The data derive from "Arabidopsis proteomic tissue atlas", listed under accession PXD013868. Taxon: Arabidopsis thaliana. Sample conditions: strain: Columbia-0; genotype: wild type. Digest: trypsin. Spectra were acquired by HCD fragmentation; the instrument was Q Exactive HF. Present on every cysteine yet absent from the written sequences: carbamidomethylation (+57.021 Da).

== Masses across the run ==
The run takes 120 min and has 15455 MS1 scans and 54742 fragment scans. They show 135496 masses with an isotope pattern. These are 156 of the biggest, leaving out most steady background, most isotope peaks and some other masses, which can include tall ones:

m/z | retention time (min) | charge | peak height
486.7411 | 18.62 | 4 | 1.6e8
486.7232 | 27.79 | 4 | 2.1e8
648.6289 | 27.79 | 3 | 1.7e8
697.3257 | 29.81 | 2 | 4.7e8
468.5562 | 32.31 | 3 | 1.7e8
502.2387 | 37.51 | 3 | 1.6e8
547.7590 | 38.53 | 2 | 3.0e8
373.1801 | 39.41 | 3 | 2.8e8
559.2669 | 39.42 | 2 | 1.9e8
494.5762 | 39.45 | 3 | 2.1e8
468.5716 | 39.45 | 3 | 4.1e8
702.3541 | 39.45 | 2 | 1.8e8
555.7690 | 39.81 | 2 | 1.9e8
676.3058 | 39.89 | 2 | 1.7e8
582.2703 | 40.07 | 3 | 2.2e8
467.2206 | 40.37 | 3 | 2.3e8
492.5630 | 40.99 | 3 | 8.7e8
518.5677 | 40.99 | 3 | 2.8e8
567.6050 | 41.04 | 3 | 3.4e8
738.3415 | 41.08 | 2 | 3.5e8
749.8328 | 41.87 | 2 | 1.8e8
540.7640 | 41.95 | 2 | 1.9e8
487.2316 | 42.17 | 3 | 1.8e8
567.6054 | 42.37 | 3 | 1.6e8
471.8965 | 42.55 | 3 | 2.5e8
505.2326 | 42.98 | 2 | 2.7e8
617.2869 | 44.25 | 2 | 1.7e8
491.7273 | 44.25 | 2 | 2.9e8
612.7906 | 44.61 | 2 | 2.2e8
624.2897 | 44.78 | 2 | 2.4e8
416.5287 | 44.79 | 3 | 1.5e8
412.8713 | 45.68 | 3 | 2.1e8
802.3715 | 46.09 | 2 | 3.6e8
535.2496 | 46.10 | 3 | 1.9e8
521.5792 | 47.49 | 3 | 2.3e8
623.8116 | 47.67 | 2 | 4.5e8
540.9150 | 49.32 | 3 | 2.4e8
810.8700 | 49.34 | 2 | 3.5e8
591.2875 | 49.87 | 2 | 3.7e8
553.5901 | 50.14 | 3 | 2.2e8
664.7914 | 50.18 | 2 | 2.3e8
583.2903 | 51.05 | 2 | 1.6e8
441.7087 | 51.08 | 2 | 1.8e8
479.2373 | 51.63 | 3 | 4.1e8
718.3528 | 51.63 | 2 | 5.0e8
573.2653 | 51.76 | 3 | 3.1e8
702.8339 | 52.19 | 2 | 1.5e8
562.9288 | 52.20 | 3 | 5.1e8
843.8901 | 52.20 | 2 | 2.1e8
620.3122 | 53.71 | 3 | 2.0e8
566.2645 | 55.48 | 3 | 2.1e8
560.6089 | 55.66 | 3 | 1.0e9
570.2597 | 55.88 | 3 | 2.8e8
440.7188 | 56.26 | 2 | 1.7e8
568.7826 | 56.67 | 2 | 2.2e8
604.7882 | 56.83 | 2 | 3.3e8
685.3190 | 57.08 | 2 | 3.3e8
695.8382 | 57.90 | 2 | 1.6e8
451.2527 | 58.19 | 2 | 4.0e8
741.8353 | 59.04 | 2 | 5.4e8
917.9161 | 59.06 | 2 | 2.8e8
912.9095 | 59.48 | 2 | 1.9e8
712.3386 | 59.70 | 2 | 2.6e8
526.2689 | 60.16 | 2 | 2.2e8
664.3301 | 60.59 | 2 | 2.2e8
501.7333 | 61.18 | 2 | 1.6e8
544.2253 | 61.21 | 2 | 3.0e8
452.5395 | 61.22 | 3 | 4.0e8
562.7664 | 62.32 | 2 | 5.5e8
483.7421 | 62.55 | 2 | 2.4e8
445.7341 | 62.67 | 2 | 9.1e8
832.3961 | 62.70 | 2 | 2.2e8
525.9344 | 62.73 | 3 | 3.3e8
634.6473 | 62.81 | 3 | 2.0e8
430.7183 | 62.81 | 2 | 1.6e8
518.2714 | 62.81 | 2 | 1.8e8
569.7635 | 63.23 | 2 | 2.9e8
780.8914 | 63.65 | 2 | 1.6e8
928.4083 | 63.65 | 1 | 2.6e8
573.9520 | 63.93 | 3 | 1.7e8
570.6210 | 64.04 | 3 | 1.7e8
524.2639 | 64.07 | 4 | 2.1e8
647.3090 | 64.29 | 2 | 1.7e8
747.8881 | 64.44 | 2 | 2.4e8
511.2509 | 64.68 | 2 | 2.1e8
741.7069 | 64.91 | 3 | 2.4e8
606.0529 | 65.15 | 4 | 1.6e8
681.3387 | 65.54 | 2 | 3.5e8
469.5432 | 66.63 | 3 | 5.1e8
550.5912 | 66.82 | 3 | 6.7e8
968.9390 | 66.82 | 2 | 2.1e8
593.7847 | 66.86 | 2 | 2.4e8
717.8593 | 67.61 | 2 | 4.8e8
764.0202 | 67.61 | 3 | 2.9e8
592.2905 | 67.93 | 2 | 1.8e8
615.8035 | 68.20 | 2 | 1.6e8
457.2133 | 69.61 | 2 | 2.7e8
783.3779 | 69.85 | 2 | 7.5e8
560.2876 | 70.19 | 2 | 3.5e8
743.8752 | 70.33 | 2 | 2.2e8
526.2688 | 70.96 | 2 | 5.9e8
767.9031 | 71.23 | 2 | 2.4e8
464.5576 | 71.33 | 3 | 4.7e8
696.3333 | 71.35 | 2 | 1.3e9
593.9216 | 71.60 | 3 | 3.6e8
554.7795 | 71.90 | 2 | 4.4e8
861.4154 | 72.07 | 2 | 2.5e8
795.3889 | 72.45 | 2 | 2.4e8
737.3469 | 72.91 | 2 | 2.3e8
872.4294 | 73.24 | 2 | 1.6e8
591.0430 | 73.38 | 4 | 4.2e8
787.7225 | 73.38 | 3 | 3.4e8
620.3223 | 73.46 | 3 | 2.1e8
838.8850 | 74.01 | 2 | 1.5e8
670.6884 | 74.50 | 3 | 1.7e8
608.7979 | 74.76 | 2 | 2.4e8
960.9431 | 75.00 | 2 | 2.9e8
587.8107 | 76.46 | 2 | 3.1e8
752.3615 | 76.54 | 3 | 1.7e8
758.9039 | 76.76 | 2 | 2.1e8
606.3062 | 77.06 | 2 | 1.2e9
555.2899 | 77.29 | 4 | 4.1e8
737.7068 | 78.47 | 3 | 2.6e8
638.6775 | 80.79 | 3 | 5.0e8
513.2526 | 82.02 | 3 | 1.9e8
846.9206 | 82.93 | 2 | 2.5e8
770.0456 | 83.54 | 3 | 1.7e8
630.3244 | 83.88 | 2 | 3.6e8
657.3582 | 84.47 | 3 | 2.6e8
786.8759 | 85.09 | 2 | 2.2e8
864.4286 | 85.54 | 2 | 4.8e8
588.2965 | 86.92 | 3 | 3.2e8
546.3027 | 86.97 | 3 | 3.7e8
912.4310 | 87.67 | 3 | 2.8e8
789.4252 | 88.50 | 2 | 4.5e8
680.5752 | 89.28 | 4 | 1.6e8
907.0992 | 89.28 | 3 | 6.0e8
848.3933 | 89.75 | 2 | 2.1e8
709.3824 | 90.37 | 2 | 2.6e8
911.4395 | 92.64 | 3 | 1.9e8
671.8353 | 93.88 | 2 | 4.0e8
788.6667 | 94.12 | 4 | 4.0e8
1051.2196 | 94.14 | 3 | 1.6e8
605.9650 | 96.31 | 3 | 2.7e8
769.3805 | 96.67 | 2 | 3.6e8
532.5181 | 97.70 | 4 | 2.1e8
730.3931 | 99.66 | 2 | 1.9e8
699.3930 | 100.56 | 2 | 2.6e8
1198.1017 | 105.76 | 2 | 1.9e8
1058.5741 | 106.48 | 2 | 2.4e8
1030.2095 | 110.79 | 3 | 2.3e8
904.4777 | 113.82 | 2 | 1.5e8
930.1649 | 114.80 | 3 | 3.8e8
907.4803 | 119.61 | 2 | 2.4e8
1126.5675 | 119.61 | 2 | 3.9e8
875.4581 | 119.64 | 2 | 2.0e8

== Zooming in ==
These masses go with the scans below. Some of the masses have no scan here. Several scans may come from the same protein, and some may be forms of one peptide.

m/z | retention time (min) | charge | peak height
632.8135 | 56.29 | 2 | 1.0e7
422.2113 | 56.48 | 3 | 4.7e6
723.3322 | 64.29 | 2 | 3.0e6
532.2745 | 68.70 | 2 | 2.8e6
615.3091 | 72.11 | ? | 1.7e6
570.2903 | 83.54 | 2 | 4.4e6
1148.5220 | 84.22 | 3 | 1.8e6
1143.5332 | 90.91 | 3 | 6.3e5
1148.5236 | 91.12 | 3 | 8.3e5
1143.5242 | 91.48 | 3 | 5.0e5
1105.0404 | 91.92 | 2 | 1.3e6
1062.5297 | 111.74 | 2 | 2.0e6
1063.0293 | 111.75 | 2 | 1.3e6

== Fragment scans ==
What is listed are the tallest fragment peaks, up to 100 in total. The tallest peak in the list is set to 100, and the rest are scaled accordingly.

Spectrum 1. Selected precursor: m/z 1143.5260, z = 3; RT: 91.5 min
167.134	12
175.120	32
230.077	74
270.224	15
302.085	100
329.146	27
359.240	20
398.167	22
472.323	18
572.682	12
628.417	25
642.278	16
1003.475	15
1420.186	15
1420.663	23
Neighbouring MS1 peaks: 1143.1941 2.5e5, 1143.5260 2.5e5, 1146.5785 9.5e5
What it could be:
- DNVCVAGDALHPMTPDIGQGGCSAMEDGVILAR via the M+2 peak	low
From: Monooxygenase 2 (MO2, O81816) (or a close relative), if the peptide is right
Fragment matches: y1 175.120; b2 230.077; b3 329.146; y3 359.240; y4 472.323; y6 628.417; y28²⁺ 1420.186

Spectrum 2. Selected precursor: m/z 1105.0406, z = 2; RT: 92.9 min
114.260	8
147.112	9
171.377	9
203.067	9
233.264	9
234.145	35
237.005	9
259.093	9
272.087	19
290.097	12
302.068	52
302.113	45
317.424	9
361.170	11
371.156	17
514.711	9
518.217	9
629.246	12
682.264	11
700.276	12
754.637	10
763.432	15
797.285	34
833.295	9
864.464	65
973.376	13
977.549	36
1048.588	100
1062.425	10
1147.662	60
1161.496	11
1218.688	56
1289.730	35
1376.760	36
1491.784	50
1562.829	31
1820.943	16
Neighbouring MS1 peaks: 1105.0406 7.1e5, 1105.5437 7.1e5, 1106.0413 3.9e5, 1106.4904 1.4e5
What it could be:
- SDSVEEADSAAVAITTTDLVSK	high
From: Arginine biosynthesis bifunctional protein ArgJ, chloroplastic (At2g37500, Q9ZUR7)
Fragment matches: y1 147.112; b2 203.067; y2 234.145; internal EE 259.093; b3-H2O 272.087; b3 290.097; b4-H2O 371.156; b5 518.217; b6-H2O 629.246; b7-H2O 700.276; y7 763.432; y8 864.464; b10-H2O 973.376; y9 977.549; y10 1048.588; b11 1062.425; y11 1147.662; b12 1161.496; y12 1218.688; y13 1289.730; y14 1376.760; y15 1491.784; y16 1562.829; y18 1820.943

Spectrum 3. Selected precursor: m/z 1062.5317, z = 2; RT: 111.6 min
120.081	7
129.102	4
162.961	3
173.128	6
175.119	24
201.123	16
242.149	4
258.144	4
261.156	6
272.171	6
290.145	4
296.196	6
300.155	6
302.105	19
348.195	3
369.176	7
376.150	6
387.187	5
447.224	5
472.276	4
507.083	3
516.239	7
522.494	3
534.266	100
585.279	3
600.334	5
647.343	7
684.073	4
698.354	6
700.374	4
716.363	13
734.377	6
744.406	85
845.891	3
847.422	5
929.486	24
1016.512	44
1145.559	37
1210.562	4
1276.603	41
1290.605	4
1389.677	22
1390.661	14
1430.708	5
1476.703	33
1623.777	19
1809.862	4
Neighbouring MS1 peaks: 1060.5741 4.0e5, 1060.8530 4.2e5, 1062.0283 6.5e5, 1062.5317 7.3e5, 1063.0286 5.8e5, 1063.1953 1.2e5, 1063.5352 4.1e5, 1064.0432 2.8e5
What it could be:
- ISLGEFSLMESGQPLPFDR via the M+1 peak	high
From: Arginine biosynthesis bifunctional protein ArgJ, chloroplastic (At2g37500, Q9ZUR7)
Fragment matches: immonium F 120.081; a2 173.128; y1 175.119; b2 201.123; internal SLG 258.144; y2 290.145; b3-H2O 296.196; internal LGE 300.155; internal FSL 348.195; internal SLGE 387.187; internal LGEF 447.224; y4 534.266; b6 647.343; b7-H2O 716.363; b7 734.377; y6 744.406; y8 929.486; y9 1016.512; y10 1145.559; y11 1276.603; y12 1389.677; b14 1476.703; y14 1623.777; y16 1809.862

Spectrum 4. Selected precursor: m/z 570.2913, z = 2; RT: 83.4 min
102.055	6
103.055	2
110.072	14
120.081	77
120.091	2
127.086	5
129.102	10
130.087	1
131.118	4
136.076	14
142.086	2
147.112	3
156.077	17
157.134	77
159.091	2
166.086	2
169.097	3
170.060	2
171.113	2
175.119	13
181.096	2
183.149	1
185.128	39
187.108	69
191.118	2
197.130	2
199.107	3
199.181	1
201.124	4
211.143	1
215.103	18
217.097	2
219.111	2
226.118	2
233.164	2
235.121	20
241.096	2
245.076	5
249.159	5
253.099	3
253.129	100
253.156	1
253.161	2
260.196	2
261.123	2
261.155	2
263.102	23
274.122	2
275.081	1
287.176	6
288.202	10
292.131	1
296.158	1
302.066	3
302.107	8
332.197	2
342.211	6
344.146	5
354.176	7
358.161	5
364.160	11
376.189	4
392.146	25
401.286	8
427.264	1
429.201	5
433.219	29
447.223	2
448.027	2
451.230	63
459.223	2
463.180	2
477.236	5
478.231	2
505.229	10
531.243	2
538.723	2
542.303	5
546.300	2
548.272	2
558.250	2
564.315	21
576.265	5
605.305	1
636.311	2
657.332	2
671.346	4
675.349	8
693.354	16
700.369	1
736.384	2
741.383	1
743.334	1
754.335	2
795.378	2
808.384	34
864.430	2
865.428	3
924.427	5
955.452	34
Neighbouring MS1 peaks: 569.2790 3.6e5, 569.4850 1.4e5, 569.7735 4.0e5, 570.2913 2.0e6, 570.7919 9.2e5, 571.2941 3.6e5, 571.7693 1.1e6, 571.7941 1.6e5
What it could be:
- ALFDELPTPH	high
From: 6,7-dimethyl-8-ribityllumazine synthase (At3g32930, Q9LHC4)
Fragment matches: immonium E 102.055; immonium H 110.072; immonium F 120.081; y1 156.077; a2 157.134; internal PT-CO 171.113; internal PT-H2O 181.096; internal LP-CO 183.149; b2 185.128; internal PT 199.107; internal LP 211.143; y2-H2O 235.121; internal DE 245.076; y2 253.129; internal FD 263.102; internal PTP 296.158; b3 332.197; y3 354.176; internal DEL 358.161; internal LFD 376.189; internal FDE 392.146; y4-H2O 433.219; b4 447.223; y4 451.230; y8²⁺ 478.231; internal LFDE 505.229; y5-H2O 546.300; a5 548.272; y5 564.315; b5 576.265; b6-H2O 671.346; y6-H2O 675.349; y6 693.354; y7 808.384; y8 955.452

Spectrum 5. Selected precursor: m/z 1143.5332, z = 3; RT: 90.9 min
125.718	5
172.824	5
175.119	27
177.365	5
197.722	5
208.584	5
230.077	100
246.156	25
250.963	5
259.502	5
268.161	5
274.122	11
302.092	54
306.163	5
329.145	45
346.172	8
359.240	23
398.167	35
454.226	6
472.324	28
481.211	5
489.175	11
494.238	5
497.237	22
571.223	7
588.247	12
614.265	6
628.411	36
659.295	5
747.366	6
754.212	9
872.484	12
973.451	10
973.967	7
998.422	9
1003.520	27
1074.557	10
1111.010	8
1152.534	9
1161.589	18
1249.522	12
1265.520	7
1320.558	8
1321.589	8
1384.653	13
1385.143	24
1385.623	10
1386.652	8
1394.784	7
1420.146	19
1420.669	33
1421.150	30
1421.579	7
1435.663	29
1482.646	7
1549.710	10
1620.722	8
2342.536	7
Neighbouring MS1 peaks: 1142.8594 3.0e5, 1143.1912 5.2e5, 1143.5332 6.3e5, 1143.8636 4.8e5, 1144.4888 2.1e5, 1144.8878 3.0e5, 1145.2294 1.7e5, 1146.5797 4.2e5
What it could be:
- DNVCVAGDALHPMTPDIGQGGCSAMEDGVILAR via the M+2 peak	fairly high
From: Monooxygenase 2 (MO2, O81816) (or a close relative)
Fragment matches: y1 175.119; b2 230.077; y2 246.156; b3 329.145; y3 359.240; y4 472.324; b4 489.175; b5-NH3 571.223; b5 588.247; y6 628.411; y8 872.484; y19²⁺ 973.451; b10-NH3 998.422; y9 1003.520; y10 1074.557; y11 1161.589; y27²⁺ 1384.653; y28²⁺ 1420.146; y14 1435.663; y30²⁺ 1549.710; y16 1620.722

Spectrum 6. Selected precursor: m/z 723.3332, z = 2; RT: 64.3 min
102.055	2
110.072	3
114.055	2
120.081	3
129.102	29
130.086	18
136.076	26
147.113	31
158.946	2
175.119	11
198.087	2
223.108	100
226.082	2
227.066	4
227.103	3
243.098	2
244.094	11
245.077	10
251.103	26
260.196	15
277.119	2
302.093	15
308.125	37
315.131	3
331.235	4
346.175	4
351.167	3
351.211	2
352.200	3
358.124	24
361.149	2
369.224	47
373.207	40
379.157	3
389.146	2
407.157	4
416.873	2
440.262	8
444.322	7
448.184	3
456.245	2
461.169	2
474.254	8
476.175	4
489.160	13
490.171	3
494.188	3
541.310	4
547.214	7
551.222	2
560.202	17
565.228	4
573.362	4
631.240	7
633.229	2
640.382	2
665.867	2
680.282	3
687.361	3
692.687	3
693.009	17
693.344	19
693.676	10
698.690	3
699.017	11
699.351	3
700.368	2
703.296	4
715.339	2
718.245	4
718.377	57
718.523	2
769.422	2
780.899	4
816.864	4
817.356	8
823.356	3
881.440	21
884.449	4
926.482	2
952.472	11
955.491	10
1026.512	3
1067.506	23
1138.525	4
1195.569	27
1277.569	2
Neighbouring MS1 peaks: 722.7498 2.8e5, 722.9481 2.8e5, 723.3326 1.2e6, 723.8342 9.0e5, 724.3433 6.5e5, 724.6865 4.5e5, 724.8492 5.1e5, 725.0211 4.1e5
What it could be:
- SYGADAYPFTPEK	high
From: Probable nucleoredoxin 1 (At1g60420, O80763)
Fragment matches: immonium E 102.055; immonium F 120.081; y1-H2O 129.102; y1-NH3 130.086; immonium Y 136.076; y1 147.113; a2 223.108; internal PE 227.103; internal GAD 244.094; b2 251.103; b3 308.125; internal GADA 315.131; internal PFT 346.175; a4 351.167; b4-H2O 361.149; y3 373.207; b4 379.157; internal YGAD 407.157; y4-H2O 456.245; y4 474.254; b5-H2O 476.175; b5 494.188; b6-H2O 547.214; b6 565.228; y6-H2O 700.368; y6 718.377; y7 881.440; y8 952.472; y9 1067.506; y11 1195.569

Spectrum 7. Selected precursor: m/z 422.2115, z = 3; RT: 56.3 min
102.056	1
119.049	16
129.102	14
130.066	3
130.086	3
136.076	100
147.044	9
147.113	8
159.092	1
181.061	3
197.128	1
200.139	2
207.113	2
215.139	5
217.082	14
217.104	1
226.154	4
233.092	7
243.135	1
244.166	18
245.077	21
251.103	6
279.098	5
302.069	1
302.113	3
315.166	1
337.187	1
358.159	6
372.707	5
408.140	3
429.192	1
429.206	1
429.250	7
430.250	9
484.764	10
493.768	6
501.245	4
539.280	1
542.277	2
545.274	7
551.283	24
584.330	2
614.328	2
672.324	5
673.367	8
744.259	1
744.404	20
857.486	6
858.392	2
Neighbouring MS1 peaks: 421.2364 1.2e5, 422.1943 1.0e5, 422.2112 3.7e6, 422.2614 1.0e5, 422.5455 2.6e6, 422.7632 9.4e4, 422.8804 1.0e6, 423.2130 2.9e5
What it could be:
- YDEIAKDWPK	high
From: Probable nucleoredoxin 1 (At1g60420, O80763)
Fragment matches: immonium E 102.056; y1-H2O 129.102; y1-NH3 130.086; immonium Y 136.076; y1 147.113; immonium W 159.092; internal AK 200.139; y3-NH3²⁺ 207.113; internal EI-CO 215.139; internal DE-CO 217.082; y2-H2O 226.154; internal EI 243.135; y2 244.166; internal DE 245.077; a2 251.103; b2 279.098; internal DW 302.113; internal AKD 315.166; y5²⁺ 337.187; internal DEI 358.159; y6²⁺ 372.707; b3 408.140; y7²⁺ 429.250; y3 430.250; y8-H2O²⁺ 484.764; y8²⁺ 493.768; internal AKDW 501.245; y9-H2O²⁺ 542.277; y4 545.274; y9²⁺ 551.283; y5 673.367; y6 744.404; y7 857.486

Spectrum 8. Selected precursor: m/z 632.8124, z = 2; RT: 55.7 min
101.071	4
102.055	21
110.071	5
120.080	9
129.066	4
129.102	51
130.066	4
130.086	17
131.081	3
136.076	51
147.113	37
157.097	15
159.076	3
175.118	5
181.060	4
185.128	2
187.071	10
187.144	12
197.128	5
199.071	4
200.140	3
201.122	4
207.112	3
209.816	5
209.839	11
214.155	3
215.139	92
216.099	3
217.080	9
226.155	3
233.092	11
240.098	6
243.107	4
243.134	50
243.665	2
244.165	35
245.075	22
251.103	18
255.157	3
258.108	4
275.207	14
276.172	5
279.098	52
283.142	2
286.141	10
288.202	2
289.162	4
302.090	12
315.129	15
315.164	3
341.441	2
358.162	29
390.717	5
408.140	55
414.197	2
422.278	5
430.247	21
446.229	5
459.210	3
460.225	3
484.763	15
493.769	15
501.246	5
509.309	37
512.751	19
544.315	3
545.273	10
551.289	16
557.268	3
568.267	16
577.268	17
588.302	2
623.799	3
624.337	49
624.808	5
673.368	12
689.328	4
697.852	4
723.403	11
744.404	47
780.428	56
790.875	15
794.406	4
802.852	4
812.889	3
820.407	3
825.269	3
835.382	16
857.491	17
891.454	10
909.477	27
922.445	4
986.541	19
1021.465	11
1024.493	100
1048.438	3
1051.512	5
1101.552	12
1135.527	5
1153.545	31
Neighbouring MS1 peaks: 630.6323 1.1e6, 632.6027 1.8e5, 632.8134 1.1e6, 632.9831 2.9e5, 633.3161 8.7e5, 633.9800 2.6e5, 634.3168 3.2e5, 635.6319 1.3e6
The same neutral mass as scan 7, at another charge. Shared peaks include that scan's y2, y3, y4, y5, y6, y7, y8²⁺ and y9²⁺.
What it could be:
- YDEIAKDWPK	high
From: Probable nucleoredoxin 1 (At1g60420, O80763)
Fragment matches: immonium E 102.055; y1-H2O 129.102; y1-NH3 130.086; immonium Y 136.076; y1 147.113; y2-H2O 226.155; y2 244.165; a2 251.103; b2 279.098; internal AKD 315.164; internal DEI 358.162; b3 408.140; y3 430.247; y8-H2O²⁺ 484.763; y8²⁺ 493.769; internal AKDW 501.246; y4 545.273; y9²⁺ 551.289; y5 673.368; y6 744.404; b7 835.382; y7 857.491; y8 986.541; b8 1021.465; y9 1101.552

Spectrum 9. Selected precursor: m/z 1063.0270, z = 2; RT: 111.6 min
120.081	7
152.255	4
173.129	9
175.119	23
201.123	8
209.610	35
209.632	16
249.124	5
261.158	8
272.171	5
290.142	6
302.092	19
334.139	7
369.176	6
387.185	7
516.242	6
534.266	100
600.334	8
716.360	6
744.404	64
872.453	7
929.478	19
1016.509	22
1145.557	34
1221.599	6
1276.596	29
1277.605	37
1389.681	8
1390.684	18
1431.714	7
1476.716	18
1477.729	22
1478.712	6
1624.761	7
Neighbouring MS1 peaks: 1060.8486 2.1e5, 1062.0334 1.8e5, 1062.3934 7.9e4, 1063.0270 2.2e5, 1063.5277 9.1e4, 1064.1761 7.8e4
What it could be:
- ISLGEFSLMESGQPLPFDR via the M+2 peak	high
From: Arginine biosynthesis bifunctional protein ArgJ, chloroplastic (At2g37500, Q9ZUR7)
Fragment matches: immonium F 120.081; a2 173.129; y1 175.119; b2 201.123; y2 290.142; internal GEF 334.139; internal SLGE 387.185; y4 534.266; b7-H2O 716.360; y6 744.404; y7 872.453; y8 929.478; y9 1016.509; y10 1145.557; y11 1276.596; y11 M+1 1277.605; y12 1389.681; y12 M+1 1390.684; b14 1476.716; b14 M+1 1477.729

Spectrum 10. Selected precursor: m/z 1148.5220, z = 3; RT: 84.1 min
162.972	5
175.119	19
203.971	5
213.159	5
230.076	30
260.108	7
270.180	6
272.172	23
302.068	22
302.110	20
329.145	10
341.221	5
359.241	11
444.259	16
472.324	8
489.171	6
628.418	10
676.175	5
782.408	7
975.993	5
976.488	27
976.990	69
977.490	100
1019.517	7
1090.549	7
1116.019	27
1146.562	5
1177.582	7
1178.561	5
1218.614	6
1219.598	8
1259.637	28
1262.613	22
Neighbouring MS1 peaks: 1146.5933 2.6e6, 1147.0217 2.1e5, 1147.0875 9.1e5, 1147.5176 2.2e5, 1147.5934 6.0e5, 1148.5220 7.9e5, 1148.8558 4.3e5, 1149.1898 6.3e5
What it could be:
- DNVCVAGDALHPMTPDIGQGGCSAM(+15.99)EDGVILAR via the M+1 peak	fairly high
From: Monooxygenase 2 (MO2, O81816) (or a close relative)
Fragment matches: y1 175.119; b2 230.076; internal GVI 270.180; b3 329.145; y3 359.241; y4 472.324; b4 489.171; y6 628.418; y9 1019.517; y10 1090.549; y11 1177.582

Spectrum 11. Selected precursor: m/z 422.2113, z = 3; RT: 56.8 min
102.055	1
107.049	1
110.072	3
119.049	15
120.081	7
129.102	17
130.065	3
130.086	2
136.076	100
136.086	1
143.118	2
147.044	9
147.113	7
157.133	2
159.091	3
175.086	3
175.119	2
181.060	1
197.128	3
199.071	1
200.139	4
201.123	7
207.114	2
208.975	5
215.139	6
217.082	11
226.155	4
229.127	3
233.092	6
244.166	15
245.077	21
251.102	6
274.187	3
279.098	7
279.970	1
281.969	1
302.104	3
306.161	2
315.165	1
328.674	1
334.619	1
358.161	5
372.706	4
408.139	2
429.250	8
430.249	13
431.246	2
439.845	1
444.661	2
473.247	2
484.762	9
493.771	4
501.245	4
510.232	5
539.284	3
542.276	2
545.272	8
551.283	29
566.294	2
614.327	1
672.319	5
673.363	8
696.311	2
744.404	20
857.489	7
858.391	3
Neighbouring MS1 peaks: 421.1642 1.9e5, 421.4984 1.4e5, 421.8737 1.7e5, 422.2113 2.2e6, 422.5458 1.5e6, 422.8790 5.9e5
Same precursor as scan 7. Recurring here: that scan's y4, y5, y6, y6²⁺, y7, y7²⁺, y8²⁺ and y9²⁺.
What it could be:
- YDEIAKDWPK	high
From: Probable nucleoredoxin 1 (At1g60420, O80763)
Fragment matches: immonium E 102.055; y1-H2O 129.102; y1-NH3 130.086; immonium Y 136.076; y1 147.113; immonium W 159.091; internal AK 200.139; y3-NH3²⁺ 207.114; internal DE-CO 217.082; y2-H2O 226.155; y2 244.166; internal DE 245.077; a2 251.102; b2 279.098; internal AKD 315.165; y5-NH3²⁺ 328.674; internal DEI 358.161; y6²⁺ 372.706; b3 408.139; y7²⁺ 429.250; y3 430.249; y8-H2O²⁺ 484.762; y8²⁺ 493.771; internal AKDW 501.245; y9-H2O²⁺ 542.276; y4 545.272; y9²⁺ 551.283; y5 673.363; y6 744.404; y7 857.489

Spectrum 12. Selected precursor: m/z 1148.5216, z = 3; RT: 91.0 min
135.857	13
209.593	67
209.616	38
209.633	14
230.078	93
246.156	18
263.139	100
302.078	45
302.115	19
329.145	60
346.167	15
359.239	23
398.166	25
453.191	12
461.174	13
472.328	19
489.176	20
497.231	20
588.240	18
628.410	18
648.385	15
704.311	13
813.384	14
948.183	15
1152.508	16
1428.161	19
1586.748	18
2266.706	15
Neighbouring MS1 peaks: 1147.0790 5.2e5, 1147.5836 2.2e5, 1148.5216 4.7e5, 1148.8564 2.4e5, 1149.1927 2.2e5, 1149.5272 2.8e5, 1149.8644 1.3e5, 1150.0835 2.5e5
What it could be:
- DNVCVAGDALHPMTPDIGQGGCSAM(+15.99)EDGVILAR via the M+1 peak	medium
- DNVCVAGDALHPM(+15.99)TPDIGQGGCSAMEDGVILAR via the M+1 peak	very low
From: Monooxygenase 2 (MO2, O81816) (or a close relative)
Fragment matches (best match): b2 230.078; y2 246.156; b3 329.145; y3 359.239; y4 472.328; b4 489.176; b5 588.240; y6 628.410; b11 1152.508; y28²⁺ 1428.161

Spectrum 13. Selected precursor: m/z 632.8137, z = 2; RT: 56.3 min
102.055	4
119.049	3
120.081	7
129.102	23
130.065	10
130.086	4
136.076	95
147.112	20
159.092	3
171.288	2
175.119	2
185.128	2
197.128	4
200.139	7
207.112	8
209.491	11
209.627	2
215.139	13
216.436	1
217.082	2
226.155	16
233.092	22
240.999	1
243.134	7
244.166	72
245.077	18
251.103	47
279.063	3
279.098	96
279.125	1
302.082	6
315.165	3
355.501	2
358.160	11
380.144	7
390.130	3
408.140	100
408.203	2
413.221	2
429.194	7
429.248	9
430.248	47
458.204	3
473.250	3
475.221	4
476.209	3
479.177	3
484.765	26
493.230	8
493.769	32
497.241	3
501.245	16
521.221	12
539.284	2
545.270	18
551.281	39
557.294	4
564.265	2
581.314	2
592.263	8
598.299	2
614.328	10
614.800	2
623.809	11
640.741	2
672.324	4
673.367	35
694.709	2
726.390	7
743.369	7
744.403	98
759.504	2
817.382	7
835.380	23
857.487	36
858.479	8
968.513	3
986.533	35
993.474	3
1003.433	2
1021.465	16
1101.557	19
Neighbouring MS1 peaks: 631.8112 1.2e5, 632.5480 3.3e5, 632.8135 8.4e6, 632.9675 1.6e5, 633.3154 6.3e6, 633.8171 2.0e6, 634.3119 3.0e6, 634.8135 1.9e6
The same neutral mass as scan 7, at another charge and at about the same time. The peaks in common include that scan's y3, y4, y5, y6, y7, y7²⁺, y8²⁺ and y9²⁺.
What it could be:
- YDEIAKDWPK	high
From: Probable nucleoredoxin 1 (At1g60420, O80763)
Fragment matches: immonium E 102.055; y1-H2O 129.102; y1-NH3 130.086; immonium Y 136.076; y1 147.112; immonium W 159.092; internal IA 185.128; internal AK 200.139; internal EI-CO 215.139; internal DE-CO 217.082; y2-H2O 226.155; internal EI 243.134; y2 244.166; internal DE 245.077; a2 251.103; b2 279.098; internal AKD 315.165; internal DEI 358.160; a3 380.144; b3-H2O 390.130; b3 408.140; y3-NH3 413.221; y7²⁺ 429.248; y3 430.248; y8-H2O²⁺ 484.765; a4 493.230; y8²⁺ 493.769; internal AKDW 501.245; b4 521.221; y4 545.270; y9²⁺ 551.281; a5 564.265; b5 592.263; prec-H2O²⁺ 623.809; y5 673.367; y6-H2O 726.390; y6 744.403; b7-H2O 817.382; b7 835.380; y7 857.487; y8-H2O 968.513; y8 986.533; a8 993.474; b8 1021.465; y9 1101.557

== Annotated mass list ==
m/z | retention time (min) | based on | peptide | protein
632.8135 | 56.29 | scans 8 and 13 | YDEIAKDWPK | At1g60420
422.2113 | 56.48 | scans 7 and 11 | YDEIAKDWPK | At1g60420
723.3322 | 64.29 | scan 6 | SYGADAYPFTPEK | At1g60420
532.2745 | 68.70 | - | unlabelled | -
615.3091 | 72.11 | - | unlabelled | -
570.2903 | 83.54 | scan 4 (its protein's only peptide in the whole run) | ALFDELPTPH | 6,7-dimethyl-8-ribityllumazine synthase (Q9LHC4) (rests on one peptide)
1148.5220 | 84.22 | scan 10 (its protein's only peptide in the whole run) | DNVCVAGDALHPMTPDIGQGGCSAM(+15.99)EDGVILAR via the M+1 peak | MO2 (or a close relative) (rests on one peptide)
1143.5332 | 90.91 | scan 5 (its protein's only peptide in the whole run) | DNVCVAGDALHPMTPDIGQGGCSAMEDGVILAR via the M+2 peak | MO2 (or a close relative) (rests on one peptide)
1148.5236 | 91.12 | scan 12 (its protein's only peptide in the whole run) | DNVCVAGDALHPMTPDIGQGGCSAM(+15.99)EDGVILAR via the M+1 peak (site uncertain) | MO2 (or a close relative) (rests on one peptide)
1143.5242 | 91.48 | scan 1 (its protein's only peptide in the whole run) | DNVCVAGDALHPMTPDIGQGGCSAMEDGVILAR via the M+2 peak (uncertain) | MO2 (or a close relative), if the peptide is right (rests on one peptide)
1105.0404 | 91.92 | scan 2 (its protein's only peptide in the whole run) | SDSVEEADSAAVAITTTDLVSK | At2g37500 (rests on one peptide)
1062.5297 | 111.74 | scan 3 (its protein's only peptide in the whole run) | ISLGEFSLMESGQPLPFDR via the M+1 peak | At2g37500 (rests on one peptide)
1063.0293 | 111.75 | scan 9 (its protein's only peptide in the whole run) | ISLGEFSLMESGQPLPFDR via the M+2 peak | At2g37500 (rests on one peptide)

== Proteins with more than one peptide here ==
- Scans 2, 3 and 9: 2 peptides of Arginine biosynthesis bifunctional protein ArgJ, chloroplastic (At2g37500, Q9ZUR7). These scans cover residues 197-218 and 400-418 of its 468 residues.
- Scans 6, 7, 8, 11 and 13: 2 peptides of Probable nucleoredoxin 1 (At1g60420, O80763). These scans cover residues 147-159 and 487-496 of its 578 residues.